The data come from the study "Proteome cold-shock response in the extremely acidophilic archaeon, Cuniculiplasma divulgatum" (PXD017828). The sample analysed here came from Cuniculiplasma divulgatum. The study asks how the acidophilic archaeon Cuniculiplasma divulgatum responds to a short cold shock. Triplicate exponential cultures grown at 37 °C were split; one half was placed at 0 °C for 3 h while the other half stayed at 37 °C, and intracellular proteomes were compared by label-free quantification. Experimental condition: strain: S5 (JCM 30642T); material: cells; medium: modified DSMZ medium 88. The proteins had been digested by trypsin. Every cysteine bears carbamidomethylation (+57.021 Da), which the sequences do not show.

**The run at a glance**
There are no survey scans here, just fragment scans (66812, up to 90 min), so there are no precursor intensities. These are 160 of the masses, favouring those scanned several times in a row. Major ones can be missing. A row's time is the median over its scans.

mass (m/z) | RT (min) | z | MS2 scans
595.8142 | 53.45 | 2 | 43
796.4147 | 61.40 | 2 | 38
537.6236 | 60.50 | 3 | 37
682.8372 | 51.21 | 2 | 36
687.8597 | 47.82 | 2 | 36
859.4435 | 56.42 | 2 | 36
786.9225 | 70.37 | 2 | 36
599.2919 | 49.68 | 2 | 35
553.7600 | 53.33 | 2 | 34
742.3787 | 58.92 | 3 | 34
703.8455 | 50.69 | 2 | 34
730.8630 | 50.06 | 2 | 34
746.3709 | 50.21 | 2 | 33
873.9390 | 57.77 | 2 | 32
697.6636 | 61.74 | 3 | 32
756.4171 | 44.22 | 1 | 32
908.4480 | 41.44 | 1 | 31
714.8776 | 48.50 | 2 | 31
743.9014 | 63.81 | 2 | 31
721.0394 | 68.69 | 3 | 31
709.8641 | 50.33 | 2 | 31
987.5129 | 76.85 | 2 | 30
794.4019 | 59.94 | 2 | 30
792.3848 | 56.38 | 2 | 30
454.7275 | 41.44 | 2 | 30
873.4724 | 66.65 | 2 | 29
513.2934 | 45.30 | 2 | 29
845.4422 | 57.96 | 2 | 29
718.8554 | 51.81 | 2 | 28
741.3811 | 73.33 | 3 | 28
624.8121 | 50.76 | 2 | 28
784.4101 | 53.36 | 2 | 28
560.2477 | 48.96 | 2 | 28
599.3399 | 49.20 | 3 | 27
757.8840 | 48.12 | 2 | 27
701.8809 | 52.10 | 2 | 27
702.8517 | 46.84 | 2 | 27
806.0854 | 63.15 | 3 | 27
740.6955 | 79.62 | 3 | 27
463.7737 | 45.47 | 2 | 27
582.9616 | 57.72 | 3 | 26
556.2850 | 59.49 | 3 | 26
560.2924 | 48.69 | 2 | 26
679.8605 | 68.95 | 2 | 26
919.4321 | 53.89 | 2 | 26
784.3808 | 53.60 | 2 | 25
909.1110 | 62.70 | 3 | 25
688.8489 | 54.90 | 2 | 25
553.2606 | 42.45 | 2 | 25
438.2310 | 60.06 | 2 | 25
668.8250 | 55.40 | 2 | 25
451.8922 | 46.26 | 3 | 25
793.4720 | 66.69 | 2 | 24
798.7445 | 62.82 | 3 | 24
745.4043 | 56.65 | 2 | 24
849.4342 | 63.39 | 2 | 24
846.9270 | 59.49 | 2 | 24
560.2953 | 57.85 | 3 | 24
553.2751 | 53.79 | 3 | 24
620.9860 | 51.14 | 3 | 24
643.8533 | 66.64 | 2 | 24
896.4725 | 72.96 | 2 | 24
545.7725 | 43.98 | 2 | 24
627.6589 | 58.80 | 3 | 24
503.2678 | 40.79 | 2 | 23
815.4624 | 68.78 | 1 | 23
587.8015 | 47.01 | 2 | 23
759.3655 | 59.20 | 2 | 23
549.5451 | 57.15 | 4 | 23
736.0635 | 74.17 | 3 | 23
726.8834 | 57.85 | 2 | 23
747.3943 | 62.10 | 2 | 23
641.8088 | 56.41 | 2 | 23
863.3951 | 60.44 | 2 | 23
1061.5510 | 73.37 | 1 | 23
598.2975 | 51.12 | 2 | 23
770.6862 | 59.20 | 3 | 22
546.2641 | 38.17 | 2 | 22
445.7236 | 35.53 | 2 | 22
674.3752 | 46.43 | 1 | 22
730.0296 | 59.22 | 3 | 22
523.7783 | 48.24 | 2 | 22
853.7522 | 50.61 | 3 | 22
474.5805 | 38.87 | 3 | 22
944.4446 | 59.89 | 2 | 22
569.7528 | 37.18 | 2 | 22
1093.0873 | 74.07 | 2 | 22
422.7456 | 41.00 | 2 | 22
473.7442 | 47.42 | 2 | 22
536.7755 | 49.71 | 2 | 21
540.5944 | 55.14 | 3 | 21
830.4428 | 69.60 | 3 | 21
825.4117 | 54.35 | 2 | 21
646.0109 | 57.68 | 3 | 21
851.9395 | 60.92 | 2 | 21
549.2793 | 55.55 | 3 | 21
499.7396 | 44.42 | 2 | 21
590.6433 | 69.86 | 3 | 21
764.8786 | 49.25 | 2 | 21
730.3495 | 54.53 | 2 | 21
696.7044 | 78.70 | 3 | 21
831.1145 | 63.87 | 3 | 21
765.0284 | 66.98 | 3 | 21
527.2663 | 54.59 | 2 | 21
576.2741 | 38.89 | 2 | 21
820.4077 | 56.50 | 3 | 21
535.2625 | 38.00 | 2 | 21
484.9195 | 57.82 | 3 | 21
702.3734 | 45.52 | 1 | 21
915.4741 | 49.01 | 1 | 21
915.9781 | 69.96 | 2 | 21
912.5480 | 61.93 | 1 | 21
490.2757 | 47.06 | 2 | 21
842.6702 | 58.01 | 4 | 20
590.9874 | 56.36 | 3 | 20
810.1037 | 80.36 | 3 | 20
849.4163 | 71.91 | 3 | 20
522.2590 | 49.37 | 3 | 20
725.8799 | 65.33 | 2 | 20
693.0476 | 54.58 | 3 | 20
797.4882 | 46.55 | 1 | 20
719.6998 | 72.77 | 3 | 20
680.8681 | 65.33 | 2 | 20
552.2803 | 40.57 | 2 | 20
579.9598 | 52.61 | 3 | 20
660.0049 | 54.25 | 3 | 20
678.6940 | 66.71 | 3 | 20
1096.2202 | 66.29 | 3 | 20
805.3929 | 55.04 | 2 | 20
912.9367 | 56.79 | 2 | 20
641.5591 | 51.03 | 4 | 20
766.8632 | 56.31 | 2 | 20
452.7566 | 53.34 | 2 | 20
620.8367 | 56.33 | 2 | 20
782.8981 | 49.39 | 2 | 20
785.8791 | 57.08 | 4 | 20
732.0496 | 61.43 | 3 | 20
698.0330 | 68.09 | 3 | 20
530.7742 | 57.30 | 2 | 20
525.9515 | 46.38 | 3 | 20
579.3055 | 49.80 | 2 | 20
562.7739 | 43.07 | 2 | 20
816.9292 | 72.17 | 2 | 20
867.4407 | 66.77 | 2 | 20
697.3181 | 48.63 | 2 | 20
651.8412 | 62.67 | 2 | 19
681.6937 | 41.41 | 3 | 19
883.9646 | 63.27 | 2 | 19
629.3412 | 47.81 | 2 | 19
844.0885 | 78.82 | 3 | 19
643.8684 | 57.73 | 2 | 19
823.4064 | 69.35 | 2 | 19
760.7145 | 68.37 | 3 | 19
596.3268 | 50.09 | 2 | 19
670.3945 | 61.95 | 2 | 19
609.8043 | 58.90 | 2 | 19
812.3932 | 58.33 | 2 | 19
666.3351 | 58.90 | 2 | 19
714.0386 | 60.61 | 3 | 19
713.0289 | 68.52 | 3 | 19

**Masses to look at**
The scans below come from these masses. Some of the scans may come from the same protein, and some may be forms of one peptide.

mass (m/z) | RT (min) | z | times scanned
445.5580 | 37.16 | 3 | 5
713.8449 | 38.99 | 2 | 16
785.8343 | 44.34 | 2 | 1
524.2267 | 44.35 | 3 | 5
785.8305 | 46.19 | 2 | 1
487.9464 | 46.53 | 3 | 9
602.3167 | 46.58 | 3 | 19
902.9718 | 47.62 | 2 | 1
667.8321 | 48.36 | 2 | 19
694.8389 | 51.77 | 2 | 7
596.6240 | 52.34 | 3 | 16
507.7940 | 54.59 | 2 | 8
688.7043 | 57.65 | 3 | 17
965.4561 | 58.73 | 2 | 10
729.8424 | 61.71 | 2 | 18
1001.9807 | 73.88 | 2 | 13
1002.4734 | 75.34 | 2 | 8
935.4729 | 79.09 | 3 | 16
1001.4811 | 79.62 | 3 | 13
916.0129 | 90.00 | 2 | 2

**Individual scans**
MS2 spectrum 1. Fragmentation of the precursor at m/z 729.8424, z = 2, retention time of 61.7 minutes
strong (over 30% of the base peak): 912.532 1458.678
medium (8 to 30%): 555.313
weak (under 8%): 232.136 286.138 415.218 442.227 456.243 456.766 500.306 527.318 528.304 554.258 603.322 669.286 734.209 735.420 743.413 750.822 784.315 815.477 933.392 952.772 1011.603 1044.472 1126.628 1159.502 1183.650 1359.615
Interpretation: VLSDIFDDYESR - highly likely, 90%
From: CBS domain protein (CPM_0477, A0A1N5T9B5)
Identified fragments:
  554.258 y4
  669.286 y5
  784.315 y6
  1044.472 y8
  1159.502 y9
  1359.615 y11
  415.218 b4
  528.304 b5
  500.306 a5
  1458.678 p

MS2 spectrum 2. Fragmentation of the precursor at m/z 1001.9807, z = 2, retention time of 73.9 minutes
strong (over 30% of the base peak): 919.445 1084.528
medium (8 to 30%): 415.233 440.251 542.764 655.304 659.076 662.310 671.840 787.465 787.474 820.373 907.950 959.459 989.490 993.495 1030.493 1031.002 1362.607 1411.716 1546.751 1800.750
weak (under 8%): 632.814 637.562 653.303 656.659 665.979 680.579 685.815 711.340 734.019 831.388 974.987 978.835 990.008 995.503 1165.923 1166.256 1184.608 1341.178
Interpretation: GEEYIDIVPFNGSYFPR - about even, 60%
From: Exosome complex component Rrp4 (rrp4, A0A1R4A5H4), if the peptide is right
Identified fragments:
  1084.528 y9
  542.764 y9++
  1411.716 y12
  820.373 b7
  919.445 b8

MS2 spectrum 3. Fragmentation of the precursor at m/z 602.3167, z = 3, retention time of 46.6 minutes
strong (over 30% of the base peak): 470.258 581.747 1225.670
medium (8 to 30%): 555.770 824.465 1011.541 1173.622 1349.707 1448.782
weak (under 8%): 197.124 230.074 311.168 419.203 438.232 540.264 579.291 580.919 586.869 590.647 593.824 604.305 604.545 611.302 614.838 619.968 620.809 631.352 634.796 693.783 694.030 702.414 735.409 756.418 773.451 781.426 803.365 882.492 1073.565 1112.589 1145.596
Interpretation: ENIVYLDNAATTQKPK - highly likely, 90%
From: Cysteine desulfurase (CPM_0643, A0A1N5TS67)
Identified fragments:
  702.414 y6
  773.451 y7
  1073.565 y10
  593.824 y11++
  1349.707 y12
  1448.782 y13
  781.426 y14++
  756.418 y7-NH3
  438.232 b4-H2O

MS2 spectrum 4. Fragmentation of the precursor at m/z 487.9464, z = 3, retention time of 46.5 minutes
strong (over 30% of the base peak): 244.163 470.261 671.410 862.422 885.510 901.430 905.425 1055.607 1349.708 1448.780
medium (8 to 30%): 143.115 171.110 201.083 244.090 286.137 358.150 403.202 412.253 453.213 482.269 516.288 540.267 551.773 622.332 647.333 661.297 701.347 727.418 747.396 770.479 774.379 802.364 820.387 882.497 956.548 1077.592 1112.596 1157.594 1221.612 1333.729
Interpretation: KLEGGHIMAIPAPK - highly likely, 90%
From: Exosome complex component Rrp4 (rrp4, A0A1R4A5H4)
Identified fragments:
  244.163 y2
  412.253 y4
  727.418 y7
  1333.729 y13
  622.332 b6
  482.269 p-NH3+++

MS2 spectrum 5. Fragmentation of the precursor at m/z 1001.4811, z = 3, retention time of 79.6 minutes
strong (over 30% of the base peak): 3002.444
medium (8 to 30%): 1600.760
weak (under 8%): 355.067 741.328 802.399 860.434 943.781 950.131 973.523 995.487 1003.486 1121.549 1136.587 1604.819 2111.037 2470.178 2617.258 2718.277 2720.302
Interpretation: GVQTFDLMQDAYFAKPDEDLESILEK - about even, 60%
From: CBS domain protein (CPM_0477, A0A1N5T9B5), if the peptide is right
Identified fragments:
  2111.037 y18
  1121.549 y19++
  2470.178 y21
  2617.258 y22
  2718.277 y23
  995.487 p-H2O+++
  3002.444 p

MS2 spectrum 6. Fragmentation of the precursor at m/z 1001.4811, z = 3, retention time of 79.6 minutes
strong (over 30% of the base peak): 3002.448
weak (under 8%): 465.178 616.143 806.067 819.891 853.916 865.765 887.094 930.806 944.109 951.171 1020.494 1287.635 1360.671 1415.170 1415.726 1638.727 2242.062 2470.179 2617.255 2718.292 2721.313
Interpretation: GVQTFDLMQDAYFAKPDEDLESILEK - highly likely, 90%
From: CBS domain protein (CPM_0477, A0A1N5T9B5)
Identified fragments:
  1287.635 y11
  1415.726 y12
  2242.062 y19
  2470.179 y21
  2617.255 y22
  2718.292 y23
  1415.170 y24-NH3++
  3002.448 p

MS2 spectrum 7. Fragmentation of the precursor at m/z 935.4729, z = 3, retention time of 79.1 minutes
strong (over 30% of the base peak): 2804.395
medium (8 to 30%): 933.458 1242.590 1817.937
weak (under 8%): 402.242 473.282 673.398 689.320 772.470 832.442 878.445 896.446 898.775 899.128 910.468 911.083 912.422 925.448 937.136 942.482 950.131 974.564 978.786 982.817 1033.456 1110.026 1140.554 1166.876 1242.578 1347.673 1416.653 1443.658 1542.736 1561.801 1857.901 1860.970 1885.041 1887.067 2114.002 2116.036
Interpretation: TVEDIMTENPLTIDEETTVSLALNR - highly likely, 90%
From: CBS domain protein (CPM_0477, A0A1N5T9B5)
Identified fragments:
  402.242 y3
  473.282 y4
  673.398 y6
  772.470 y7
  974.564 y9
  1347.673 y12
  1561.801 y14
  2116.036 y19
  689.320 b6
  1033.456 b9
  2114.002 b19-H2O
  2804.395 p

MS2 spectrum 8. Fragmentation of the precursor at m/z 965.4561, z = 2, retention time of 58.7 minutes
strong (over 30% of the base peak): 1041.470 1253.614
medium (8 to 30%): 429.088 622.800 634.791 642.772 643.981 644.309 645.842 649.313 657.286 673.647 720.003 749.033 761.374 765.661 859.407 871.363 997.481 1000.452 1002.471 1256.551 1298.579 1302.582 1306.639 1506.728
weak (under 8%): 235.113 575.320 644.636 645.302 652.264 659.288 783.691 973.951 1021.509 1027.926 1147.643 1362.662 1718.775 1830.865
Interpretation: AYSLQEEGYDTVEANLK - less likely, 35%
From: GTP cyclohydrolase-2 (ribA, A0A1N5TVU2), if the peptide is right
Identified fragments:
  1041.470 b9

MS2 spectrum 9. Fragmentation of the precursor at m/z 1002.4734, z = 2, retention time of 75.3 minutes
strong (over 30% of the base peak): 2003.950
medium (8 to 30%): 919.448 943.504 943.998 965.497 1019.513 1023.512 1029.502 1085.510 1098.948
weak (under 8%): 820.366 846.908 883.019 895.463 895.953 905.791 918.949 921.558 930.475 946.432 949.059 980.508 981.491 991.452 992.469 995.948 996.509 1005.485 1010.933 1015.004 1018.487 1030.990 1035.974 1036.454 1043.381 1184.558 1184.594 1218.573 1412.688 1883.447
Interpretation: GEEYIDIVPFN(deam)GSYFPR - less likely, 30%
From: Exosome complex component Rrp4 (rrp4, A0A1R4A5H4), if the peptide is right
Identified fragments:
  1085.510 y9
  1184.558 y10
  1412.688 y12
  820.366 b7
  919.448 b8
  2003.950 p

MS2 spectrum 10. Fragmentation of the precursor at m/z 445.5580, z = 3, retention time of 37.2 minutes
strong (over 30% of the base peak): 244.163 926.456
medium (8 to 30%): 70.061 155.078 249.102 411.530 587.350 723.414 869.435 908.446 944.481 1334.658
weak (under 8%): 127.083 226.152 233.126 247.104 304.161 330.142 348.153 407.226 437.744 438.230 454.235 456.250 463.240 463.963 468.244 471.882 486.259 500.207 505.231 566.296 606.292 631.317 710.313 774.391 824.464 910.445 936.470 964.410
Interpretation: NHLHNIAICDK - about even, 60%
From: CBS domain protein (CPM_0477, A0A1N5T9B5), if the peptide is right
Identified fragments:
  606.292 y5
  1334.658 p

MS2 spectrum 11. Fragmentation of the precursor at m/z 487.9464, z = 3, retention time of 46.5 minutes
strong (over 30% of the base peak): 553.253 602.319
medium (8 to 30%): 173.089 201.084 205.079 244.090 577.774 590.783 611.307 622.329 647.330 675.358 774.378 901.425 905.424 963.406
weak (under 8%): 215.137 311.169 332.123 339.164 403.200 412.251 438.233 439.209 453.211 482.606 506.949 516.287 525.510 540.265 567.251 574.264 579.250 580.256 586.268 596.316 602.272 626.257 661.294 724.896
Interpretation: KLEGGHIMAIPAPK - about even, 60%
From: Exosome complex component Rrp4 (rrp4, A0A1R4A5H4), if the peptide is right
Identified fragments:
  412.251 y4
  622.329 b6
  602.319 y12-NH3++

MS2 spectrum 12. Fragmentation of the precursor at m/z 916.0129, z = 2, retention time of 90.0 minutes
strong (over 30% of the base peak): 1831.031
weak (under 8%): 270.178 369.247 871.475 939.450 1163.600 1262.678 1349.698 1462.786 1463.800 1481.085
Interpretation: IVGVLSVDDIISSLWSK - highly likely, 90%
From: CBS domain protein (CPM_0477, A0A1N5T9B5)
Identified fragments:
  1163.600 y10
  1262.678 y11
  1349.698 y12
  1462.786 y13
  270.178 b3
  369.247 b4
  1831.031 p
  1463.800 y13 iso1

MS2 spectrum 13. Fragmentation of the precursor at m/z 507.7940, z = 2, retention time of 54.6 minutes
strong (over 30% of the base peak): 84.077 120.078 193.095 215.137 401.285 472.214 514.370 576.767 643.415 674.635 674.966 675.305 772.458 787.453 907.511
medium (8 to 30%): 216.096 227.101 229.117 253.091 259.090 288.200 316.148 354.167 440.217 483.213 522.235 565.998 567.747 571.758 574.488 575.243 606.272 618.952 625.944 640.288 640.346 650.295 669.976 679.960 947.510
Interpretation: EIEEIILR - almost certain, 99%
From: Uncharacterized protein (CPM_0599, A0A1N5TLR6)
Identified fragments:
  288.200 y2
  401.285 y3
  514.370 y4
  643.415 y5
  772.458 y6
  354.167 b3-H2O
  483.213 b4-H2O
  215.137 a2

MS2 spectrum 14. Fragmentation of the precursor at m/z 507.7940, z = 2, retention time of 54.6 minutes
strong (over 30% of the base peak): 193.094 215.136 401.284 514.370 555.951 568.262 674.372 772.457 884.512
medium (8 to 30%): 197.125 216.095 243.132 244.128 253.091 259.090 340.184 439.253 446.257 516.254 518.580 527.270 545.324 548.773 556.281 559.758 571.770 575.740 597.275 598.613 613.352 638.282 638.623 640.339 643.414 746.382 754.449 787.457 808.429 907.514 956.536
The same precursor as scan 13 and at about the same time. Shared peaks include scan 13's y3, y4, y5 and y6.
Interpretation: EIEEIILR - highly likely, 95%
From: Uncharacterized protein (CPM_0599, A0A1N5TLR6)
Identified fragments:
  401.284 y3
  514.370 y4
  643.414 y5
  772.457 y6
  243.132 b2
  754.449 y6-H2O
  215.136 a2

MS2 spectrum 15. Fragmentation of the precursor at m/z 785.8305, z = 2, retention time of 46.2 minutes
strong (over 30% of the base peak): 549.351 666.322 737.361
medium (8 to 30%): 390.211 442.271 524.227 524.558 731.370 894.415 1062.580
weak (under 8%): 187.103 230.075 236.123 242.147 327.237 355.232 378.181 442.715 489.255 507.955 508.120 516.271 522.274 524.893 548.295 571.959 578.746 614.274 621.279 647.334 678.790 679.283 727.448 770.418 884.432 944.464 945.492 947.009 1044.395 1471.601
Interpretation: VDEAASYFHCTDR - highly likely, 90%
From: Dihydroneopterin aldolase (mptD, A0A1N5V1M6)
Identified fragments:
  578.746 y9++
  614.274 y10++
  678.790 y11++
  1471.601 y12

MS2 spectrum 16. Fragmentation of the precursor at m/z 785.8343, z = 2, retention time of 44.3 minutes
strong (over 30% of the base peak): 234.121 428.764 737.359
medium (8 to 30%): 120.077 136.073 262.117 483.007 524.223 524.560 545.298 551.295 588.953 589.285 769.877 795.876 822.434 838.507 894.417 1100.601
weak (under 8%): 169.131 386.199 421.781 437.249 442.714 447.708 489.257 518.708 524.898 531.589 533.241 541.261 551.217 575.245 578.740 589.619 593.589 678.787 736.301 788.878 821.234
Interpretation: VDEAASYFHCTDR - highly likely, 90%
From: Dihydroneopterin aldolase (mptD, A0A1N5V1M6)
Identified fragments:
  551.217 y4
  578.740 y9++
  678.787 y11++
  736.301 b7
  136.073 immonium Y

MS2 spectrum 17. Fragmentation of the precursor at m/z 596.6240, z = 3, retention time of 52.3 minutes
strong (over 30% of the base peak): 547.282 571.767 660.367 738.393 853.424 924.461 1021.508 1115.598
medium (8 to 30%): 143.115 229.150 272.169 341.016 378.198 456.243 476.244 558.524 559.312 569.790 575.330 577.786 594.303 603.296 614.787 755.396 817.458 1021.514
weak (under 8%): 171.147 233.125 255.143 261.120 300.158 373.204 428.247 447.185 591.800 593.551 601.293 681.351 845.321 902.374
Interpretation: EVYEDHFIPADVPEK - about even, 60%
From: Cysteine desulfurase (CPM_0643, A0A1N5TS67), if the peptide is right
Identified fragments:
  373.204 y3
  755.396 y7
  378.198 y7++
  902.374 b7-H2O

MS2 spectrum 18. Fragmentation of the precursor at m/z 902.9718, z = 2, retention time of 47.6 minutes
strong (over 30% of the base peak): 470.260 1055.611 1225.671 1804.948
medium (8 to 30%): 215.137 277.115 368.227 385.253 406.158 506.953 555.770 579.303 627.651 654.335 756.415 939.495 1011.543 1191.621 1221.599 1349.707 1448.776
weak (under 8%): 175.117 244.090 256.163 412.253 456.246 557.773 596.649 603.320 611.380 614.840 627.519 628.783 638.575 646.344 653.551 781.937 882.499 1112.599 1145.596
Interpretation: ENIVYLDNAATTQKPK - about even, 60%
From: Cysteine desulfurase (CPM_0643, A0A1N5TS67), if the peptide is right
Identified fragments:
  1349.707 y12
  1448.776 y13
  244.090 b2
  456.246 b4
  756.415 y7-NH3
  1804.948 p

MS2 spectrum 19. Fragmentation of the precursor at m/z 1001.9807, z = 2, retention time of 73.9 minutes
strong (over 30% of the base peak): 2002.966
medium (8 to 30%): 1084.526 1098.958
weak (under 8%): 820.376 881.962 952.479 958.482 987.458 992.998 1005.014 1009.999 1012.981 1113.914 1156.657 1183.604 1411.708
Interpretation: GEEYIDIVPFNGSYFPR - highly likely, 90%
From: Exosome complex component Rrp4 (rrp4, A0A1R4A5H4)
Identified fragments:
  1084.526 y9
  1183.604 y10
  1411.708 y12
  820.376 b7
  2002.966 p

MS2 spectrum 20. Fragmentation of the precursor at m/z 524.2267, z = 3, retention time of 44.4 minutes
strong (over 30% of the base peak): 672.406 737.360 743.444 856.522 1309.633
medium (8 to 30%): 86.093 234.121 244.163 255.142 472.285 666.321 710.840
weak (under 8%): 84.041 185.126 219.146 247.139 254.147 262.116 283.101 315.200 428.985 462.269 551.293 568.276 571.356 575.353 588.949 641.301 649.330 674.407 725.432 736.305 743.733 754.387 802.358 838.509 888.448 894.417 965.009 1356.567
Interpretation: VDEAASYFHCTDR - about even, 60%
From: Dihydroneopterin aldolase (mptD, A0A1N5V1M6), if the peptide is right
Identified fragments:
  1356.567 y11
  736.305 b7

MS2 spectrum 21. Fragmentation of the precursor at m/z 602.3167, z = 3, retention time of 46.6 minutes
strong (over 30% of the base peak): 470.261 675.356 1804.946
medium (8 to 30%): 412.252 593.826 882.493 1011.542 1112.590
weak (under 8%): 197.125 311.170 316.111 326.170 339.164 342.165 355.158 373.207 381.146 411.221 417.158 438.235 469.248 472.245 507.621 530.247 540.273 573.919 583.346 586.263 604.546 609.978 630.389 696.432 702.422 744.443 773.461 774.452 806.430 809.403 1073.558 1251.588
The same precursor as scan 3 and at about the same time. The peaks in common include that scan's y6, y7, y10 and y11++.
Interpretation: ENIVYLDNAATTQKPK - highly likely, 90%
From: Cysteine desulfurase (CPM_0643, A0A1N5TS67)
Identified fragments:
  702.422 y6
  773.461 y7
  1073.558 y10
  593.826 y11++
  675.356 y12++
  583.346 y5-H2O
  339.164 b3-H2O
  438.235 b4-H2O
  1804.946 p

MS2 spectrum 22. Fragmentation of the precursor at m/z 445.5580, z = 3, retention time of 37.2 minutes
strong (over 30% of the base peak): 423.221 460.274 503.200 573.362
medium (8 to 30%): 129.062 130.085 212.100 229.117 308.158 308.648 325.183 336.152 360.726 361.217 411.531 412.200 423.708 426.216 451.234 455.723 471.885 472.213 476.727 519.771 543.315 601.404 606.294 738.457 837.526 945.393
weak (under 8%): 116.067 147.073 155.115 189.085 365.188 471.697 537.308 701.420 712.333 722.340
Interpretation: NHLHNIAICDK - highly likely, 90%
From: CBS domain protein (CPM_0477, A0A1N5T9B5)
Identified fragments:
  606.294 y5
  365.188 b3
  308.648 b5++
  130.085 y1-NH3

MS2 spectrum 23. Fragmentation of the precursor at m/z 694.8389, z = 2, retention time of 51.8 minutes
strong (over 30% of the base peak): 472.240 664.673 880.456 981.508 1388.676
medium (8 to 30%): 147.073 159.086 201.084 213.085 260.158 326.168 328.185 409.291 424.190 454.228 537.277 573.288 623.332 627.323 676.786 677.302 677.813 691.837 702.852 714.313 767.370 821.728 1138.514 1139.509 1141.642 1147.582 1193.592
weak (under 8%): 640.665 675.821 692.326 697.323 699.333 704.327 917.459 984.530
Interpretation: unknown

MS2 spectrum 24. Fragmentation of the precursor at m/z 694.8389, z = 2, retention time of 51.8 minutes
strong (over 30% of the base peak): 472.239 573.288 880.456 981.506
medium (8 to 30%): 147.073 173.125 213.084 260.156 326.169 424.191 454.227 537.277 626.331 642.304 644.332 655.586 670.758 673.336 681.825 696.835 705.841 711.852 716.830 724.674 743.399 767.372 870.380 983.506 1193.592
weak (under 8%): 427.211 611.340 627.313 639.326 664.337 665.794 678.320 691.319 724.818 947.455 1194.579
Interpretation: not identified

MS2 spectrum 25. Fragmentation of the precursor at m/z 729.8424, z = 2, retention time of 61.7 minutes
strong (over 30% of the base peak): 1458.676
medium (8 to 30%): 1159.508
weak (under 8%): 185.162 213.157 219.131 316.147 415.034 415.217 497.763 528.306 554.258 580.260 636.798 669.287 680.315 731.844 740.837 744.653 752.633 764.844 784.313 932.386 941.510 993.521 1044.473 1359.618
The same precursor as scan 1 and at about the same time. The peaks in common include that scan's b4, b5, y4, y5, y6, y8, y9 and y11.
Interpretation: VLSDIFDDYESR - almost certain, 99%
From: CBS domain protein (CPM_0477, A0A1N5T9B5)
Identified fragments:
  554.258 y4
  669.287 y5
  784.313 y6
  1044.473 y8
  1159.508 y9
  580.260 y9++
  1359.618 y11
  680.315 y11++
  213.157 b2
  415.217 b4
  528.306 b5
  185.162 a2
  1458.676 p

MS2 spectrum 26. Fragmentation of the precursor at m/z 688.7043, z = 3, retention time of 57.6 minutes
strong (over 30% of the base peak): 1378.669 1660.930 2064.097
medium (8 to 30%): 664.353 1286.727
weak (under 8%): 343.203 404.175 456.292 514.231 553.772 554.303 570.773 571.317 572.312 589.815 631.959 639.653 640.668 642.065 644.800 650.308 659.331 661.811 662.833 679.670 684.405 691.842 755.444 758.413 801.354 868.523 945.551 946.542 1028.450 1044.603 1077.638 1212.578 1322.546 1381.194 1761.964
Interpretation: unidentified

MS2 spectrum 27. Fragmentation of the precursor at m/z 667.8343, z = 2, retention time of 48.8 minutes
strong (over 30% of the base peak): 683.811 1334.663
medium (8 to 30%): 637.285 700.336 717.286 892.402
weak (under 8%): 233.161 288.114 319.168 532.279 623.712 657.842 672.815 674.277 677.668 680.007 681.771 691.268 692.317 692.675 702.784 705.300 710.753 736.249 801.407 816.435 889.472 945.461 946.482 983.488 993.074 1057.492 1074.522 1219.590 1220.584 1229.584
Interpretation: FLEENGINVSGR - highly likely, 90%
From: GTP cyclohydrolase-2 (ribA, A0A1N5TVU2)
Identified fragments:
  319.168 y3
  532.279 y5
  816.435 y8
  945.461 y9
  1074.522 y10
  1057.492 y10-NH3
  233.161 a2
  1334.663 p

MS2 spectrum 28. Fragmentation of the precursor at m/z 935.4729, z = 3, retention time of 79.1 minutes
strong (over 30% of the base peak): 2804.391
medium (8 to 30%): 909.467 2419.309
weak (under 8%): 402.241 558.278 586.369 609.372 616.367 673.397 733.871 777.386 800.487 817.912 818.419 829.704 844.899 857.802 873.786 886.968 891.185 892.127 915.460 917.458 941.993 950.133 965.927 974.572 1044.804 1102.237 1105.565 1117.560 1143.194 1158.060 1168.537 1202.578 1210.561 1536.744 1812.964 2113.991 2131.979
The same precursor as scan 7 and at about the same time. Recurring here: that scan's y3, y6 and y9.
Interpretation: TVEDIMTENPLTIDEETTVSLALNR - about even, 60%
From: CBS domain protein (CPM_0477, A0A1N5T9B5), if the peptide is right
Identified fragments:
  402.241 y3
  586.369 y5
  673.397 y6
  974.572 y9
  558.278 b5
  2131.979 b19
  2113.991 b19-H2O
  2804.391 p

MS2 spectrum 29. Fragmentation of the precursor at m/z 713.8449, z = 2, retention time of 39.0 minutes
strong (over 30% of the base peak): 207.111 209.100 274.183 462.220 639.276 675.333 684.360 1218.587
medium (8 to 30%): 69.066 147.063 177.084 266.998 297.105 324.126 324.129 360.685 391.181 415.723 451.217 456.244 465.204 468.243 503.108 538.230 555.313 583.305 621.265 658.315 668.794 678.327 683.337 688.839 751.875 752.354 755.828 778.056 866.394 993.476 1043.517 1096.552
Interpretation: AHDVDTINVADEK - almost certain, 99%
From: CBS domain protein (CPM_0477, A0A1N5T9B5)
Identified fragments:
  391.181 y3
  462.220 y4
  675.333 y6
  1218.587 y11
  678.327 y12++
  209.100 b2
  324.129 b3
  538.230 b5
  639.276 b6
  752.354 b7
  866.394 b8
  658.315 y6-NH3
  621.265 b6-H2O

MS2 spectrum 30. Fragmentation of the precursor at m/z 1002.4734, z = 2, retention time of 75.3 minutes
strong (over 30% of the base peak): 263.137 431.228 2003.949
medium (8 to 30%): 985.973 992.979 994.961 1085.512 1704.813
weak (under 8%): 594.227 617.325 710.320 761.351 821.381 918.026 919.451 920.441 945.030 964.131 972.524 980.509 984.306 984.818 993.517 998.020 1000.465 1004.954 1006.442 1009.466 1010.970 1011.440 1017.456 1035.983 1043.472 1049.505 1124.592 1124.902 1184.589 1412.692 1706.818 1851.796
Interpretation: unidentified

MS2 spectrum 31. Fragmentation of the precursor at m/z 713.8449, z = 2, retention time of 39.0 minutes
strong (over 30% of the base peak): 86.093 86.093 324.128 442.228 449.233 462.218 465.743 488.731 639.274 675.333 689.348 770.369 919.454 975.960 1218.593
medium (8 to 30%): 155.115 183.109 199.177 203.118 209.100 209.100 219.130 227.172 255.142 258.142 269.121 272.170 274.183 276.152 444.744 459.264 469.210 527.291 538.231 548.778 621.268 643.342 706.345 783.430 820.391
Same precursor as scan 29 and at about the same time. The peaks in common include that scan's b2, b3, b5, b6, y4, y6 and y11.
Interpretation: AHDVDTINVADEK - almost certain, 99%
From: CBS domain protein (CPM_0477, A0A1N5T9B5)
Identified fragments:
  276.152 y2
  462.218 y4
  675.333 y6
  1218.593 y11
  209.100 b2
  324.128 b3
  538.231 b5
  639.274 b6
  258.142 y2-H2O
  621.268 b6-H2O

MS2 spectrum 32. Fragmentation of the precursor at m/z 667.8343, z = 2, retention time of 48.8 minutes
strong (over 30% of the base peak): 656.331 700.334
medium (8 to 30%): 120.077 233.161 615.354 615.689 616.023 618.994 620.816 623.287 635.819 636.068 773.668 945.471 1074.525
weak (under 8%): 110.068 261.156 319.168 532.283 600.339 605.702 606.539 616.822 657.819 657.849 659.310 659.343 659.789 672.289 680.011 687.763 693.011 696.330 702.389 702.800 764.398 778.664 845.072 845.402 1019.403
The same precursor as scan 27 and at about the same time. Recurring here: scan 27's y3, y5, y9 and y10.
Interpretation: FLEENGINVSGR - highly likely, 90%
From: GTP cyclohydrolase-2 (ribA, A0A1N5TVU2)
Identified fragments:
  319.168 y3
  532.283 y5
  702.389 y7
  945.471 y9
  1074.525 y10
  261.156 b2
  672.289 b6-H2O
  233.161 a2

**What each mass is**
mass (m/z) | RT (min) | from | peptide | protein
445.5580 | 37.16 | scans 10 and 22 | NHLHNIAICDK | CBS domain protein (A0A1N5T9B5)
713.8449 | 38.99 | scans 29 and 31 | AHDVDTINVADEK | CBS domain protein (A0A1N5T9B5)
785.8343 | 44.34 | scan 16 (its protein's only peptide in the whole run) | VDEAASYFHCTDR | mptD (rests on one peptide)
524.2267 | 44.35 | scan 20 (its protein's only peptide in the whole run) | VDEAASYFHCTDR (uncertain) | mptD, if the peptide is right (rests on one peptide)
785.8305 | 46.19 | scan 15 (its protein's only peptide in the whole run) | VDEAASYFHCTDR | mptD (rests on one peptide)
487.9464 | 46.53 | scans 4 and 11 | KLEGGHIMAIPAPK | rrp4
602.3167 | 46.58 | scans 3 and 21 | ENIVYLDNAATTQKPK | Cysteine desulfurase (A0A1N5TS67)
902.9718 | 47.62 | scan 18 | ENIVYLDNAATTQKPK (uncertain) | Cysteine desulfurase (A0A1N5TS67), if the peptide is right
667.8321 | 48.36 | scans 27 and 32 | FLEENGINVSGR | ribA
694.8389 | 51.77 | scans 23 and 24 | unknown | -
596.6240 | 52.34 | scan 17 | EVYEDHFIPADVPEK (uncertain) | Cysteine desulfurase (A0A1N5TS67), if the peptide is right
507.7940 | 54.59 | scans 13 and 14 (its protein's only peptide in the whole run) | EIEEIILR | Uncharacterized protein (A0A1N5TLR6) (rests on one peptide)
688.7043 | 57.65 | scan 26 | unknown | -
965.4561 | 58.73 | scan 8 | AYSLQEEGYDTVEANLK (only a guess) | ribA, if the peptide is right
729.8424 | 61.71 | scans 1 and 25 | VLSDIFDDYESR | CBS domain protein (A0A1N5T9B5)
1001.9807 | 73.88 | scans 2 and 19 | GEEYIDIVPFNGSYFPR | rrp4
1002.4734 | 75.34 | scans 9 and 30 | GEEYIDIVPFN(deam)GSYFPR (only a guess) | rrp4, if the peptide is right
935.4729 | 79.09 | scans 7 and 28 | TVEDIMTENPLTIDEETTVSLALNR | CBS domain protein (A0A1N5T9B5)
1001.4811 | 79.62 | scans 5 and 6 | GVQTFDLMQDAYFAKPDEDLESILEK | CBS domain protein (A0A1N5T9B5)
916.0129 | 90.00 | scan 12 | IVGVLSVDDIISSLWSK | CBS domain protein (A0A1N5T9B5)

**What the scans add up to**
- Scans 1, 6, 7, 12, 22, 25, 29 and 31: 6 peptides of CBS domain protein (CPM_0477, A0A1N5T9B5). These scans cover residues 3-27, 125-150, 153-165, 230-240, 244-260 and 347-358 of its 366 residues. Scans 5, 10 and 28 may belong here too.
- Scans 4 and 19: 2 peptides of Exosome complex component Rrp4 (rrp4, A0A1R4A5H4). These scans cover residues 37-53 and 132-145 of its 224 residues. Scans 2, 9 and 11 may belong here too.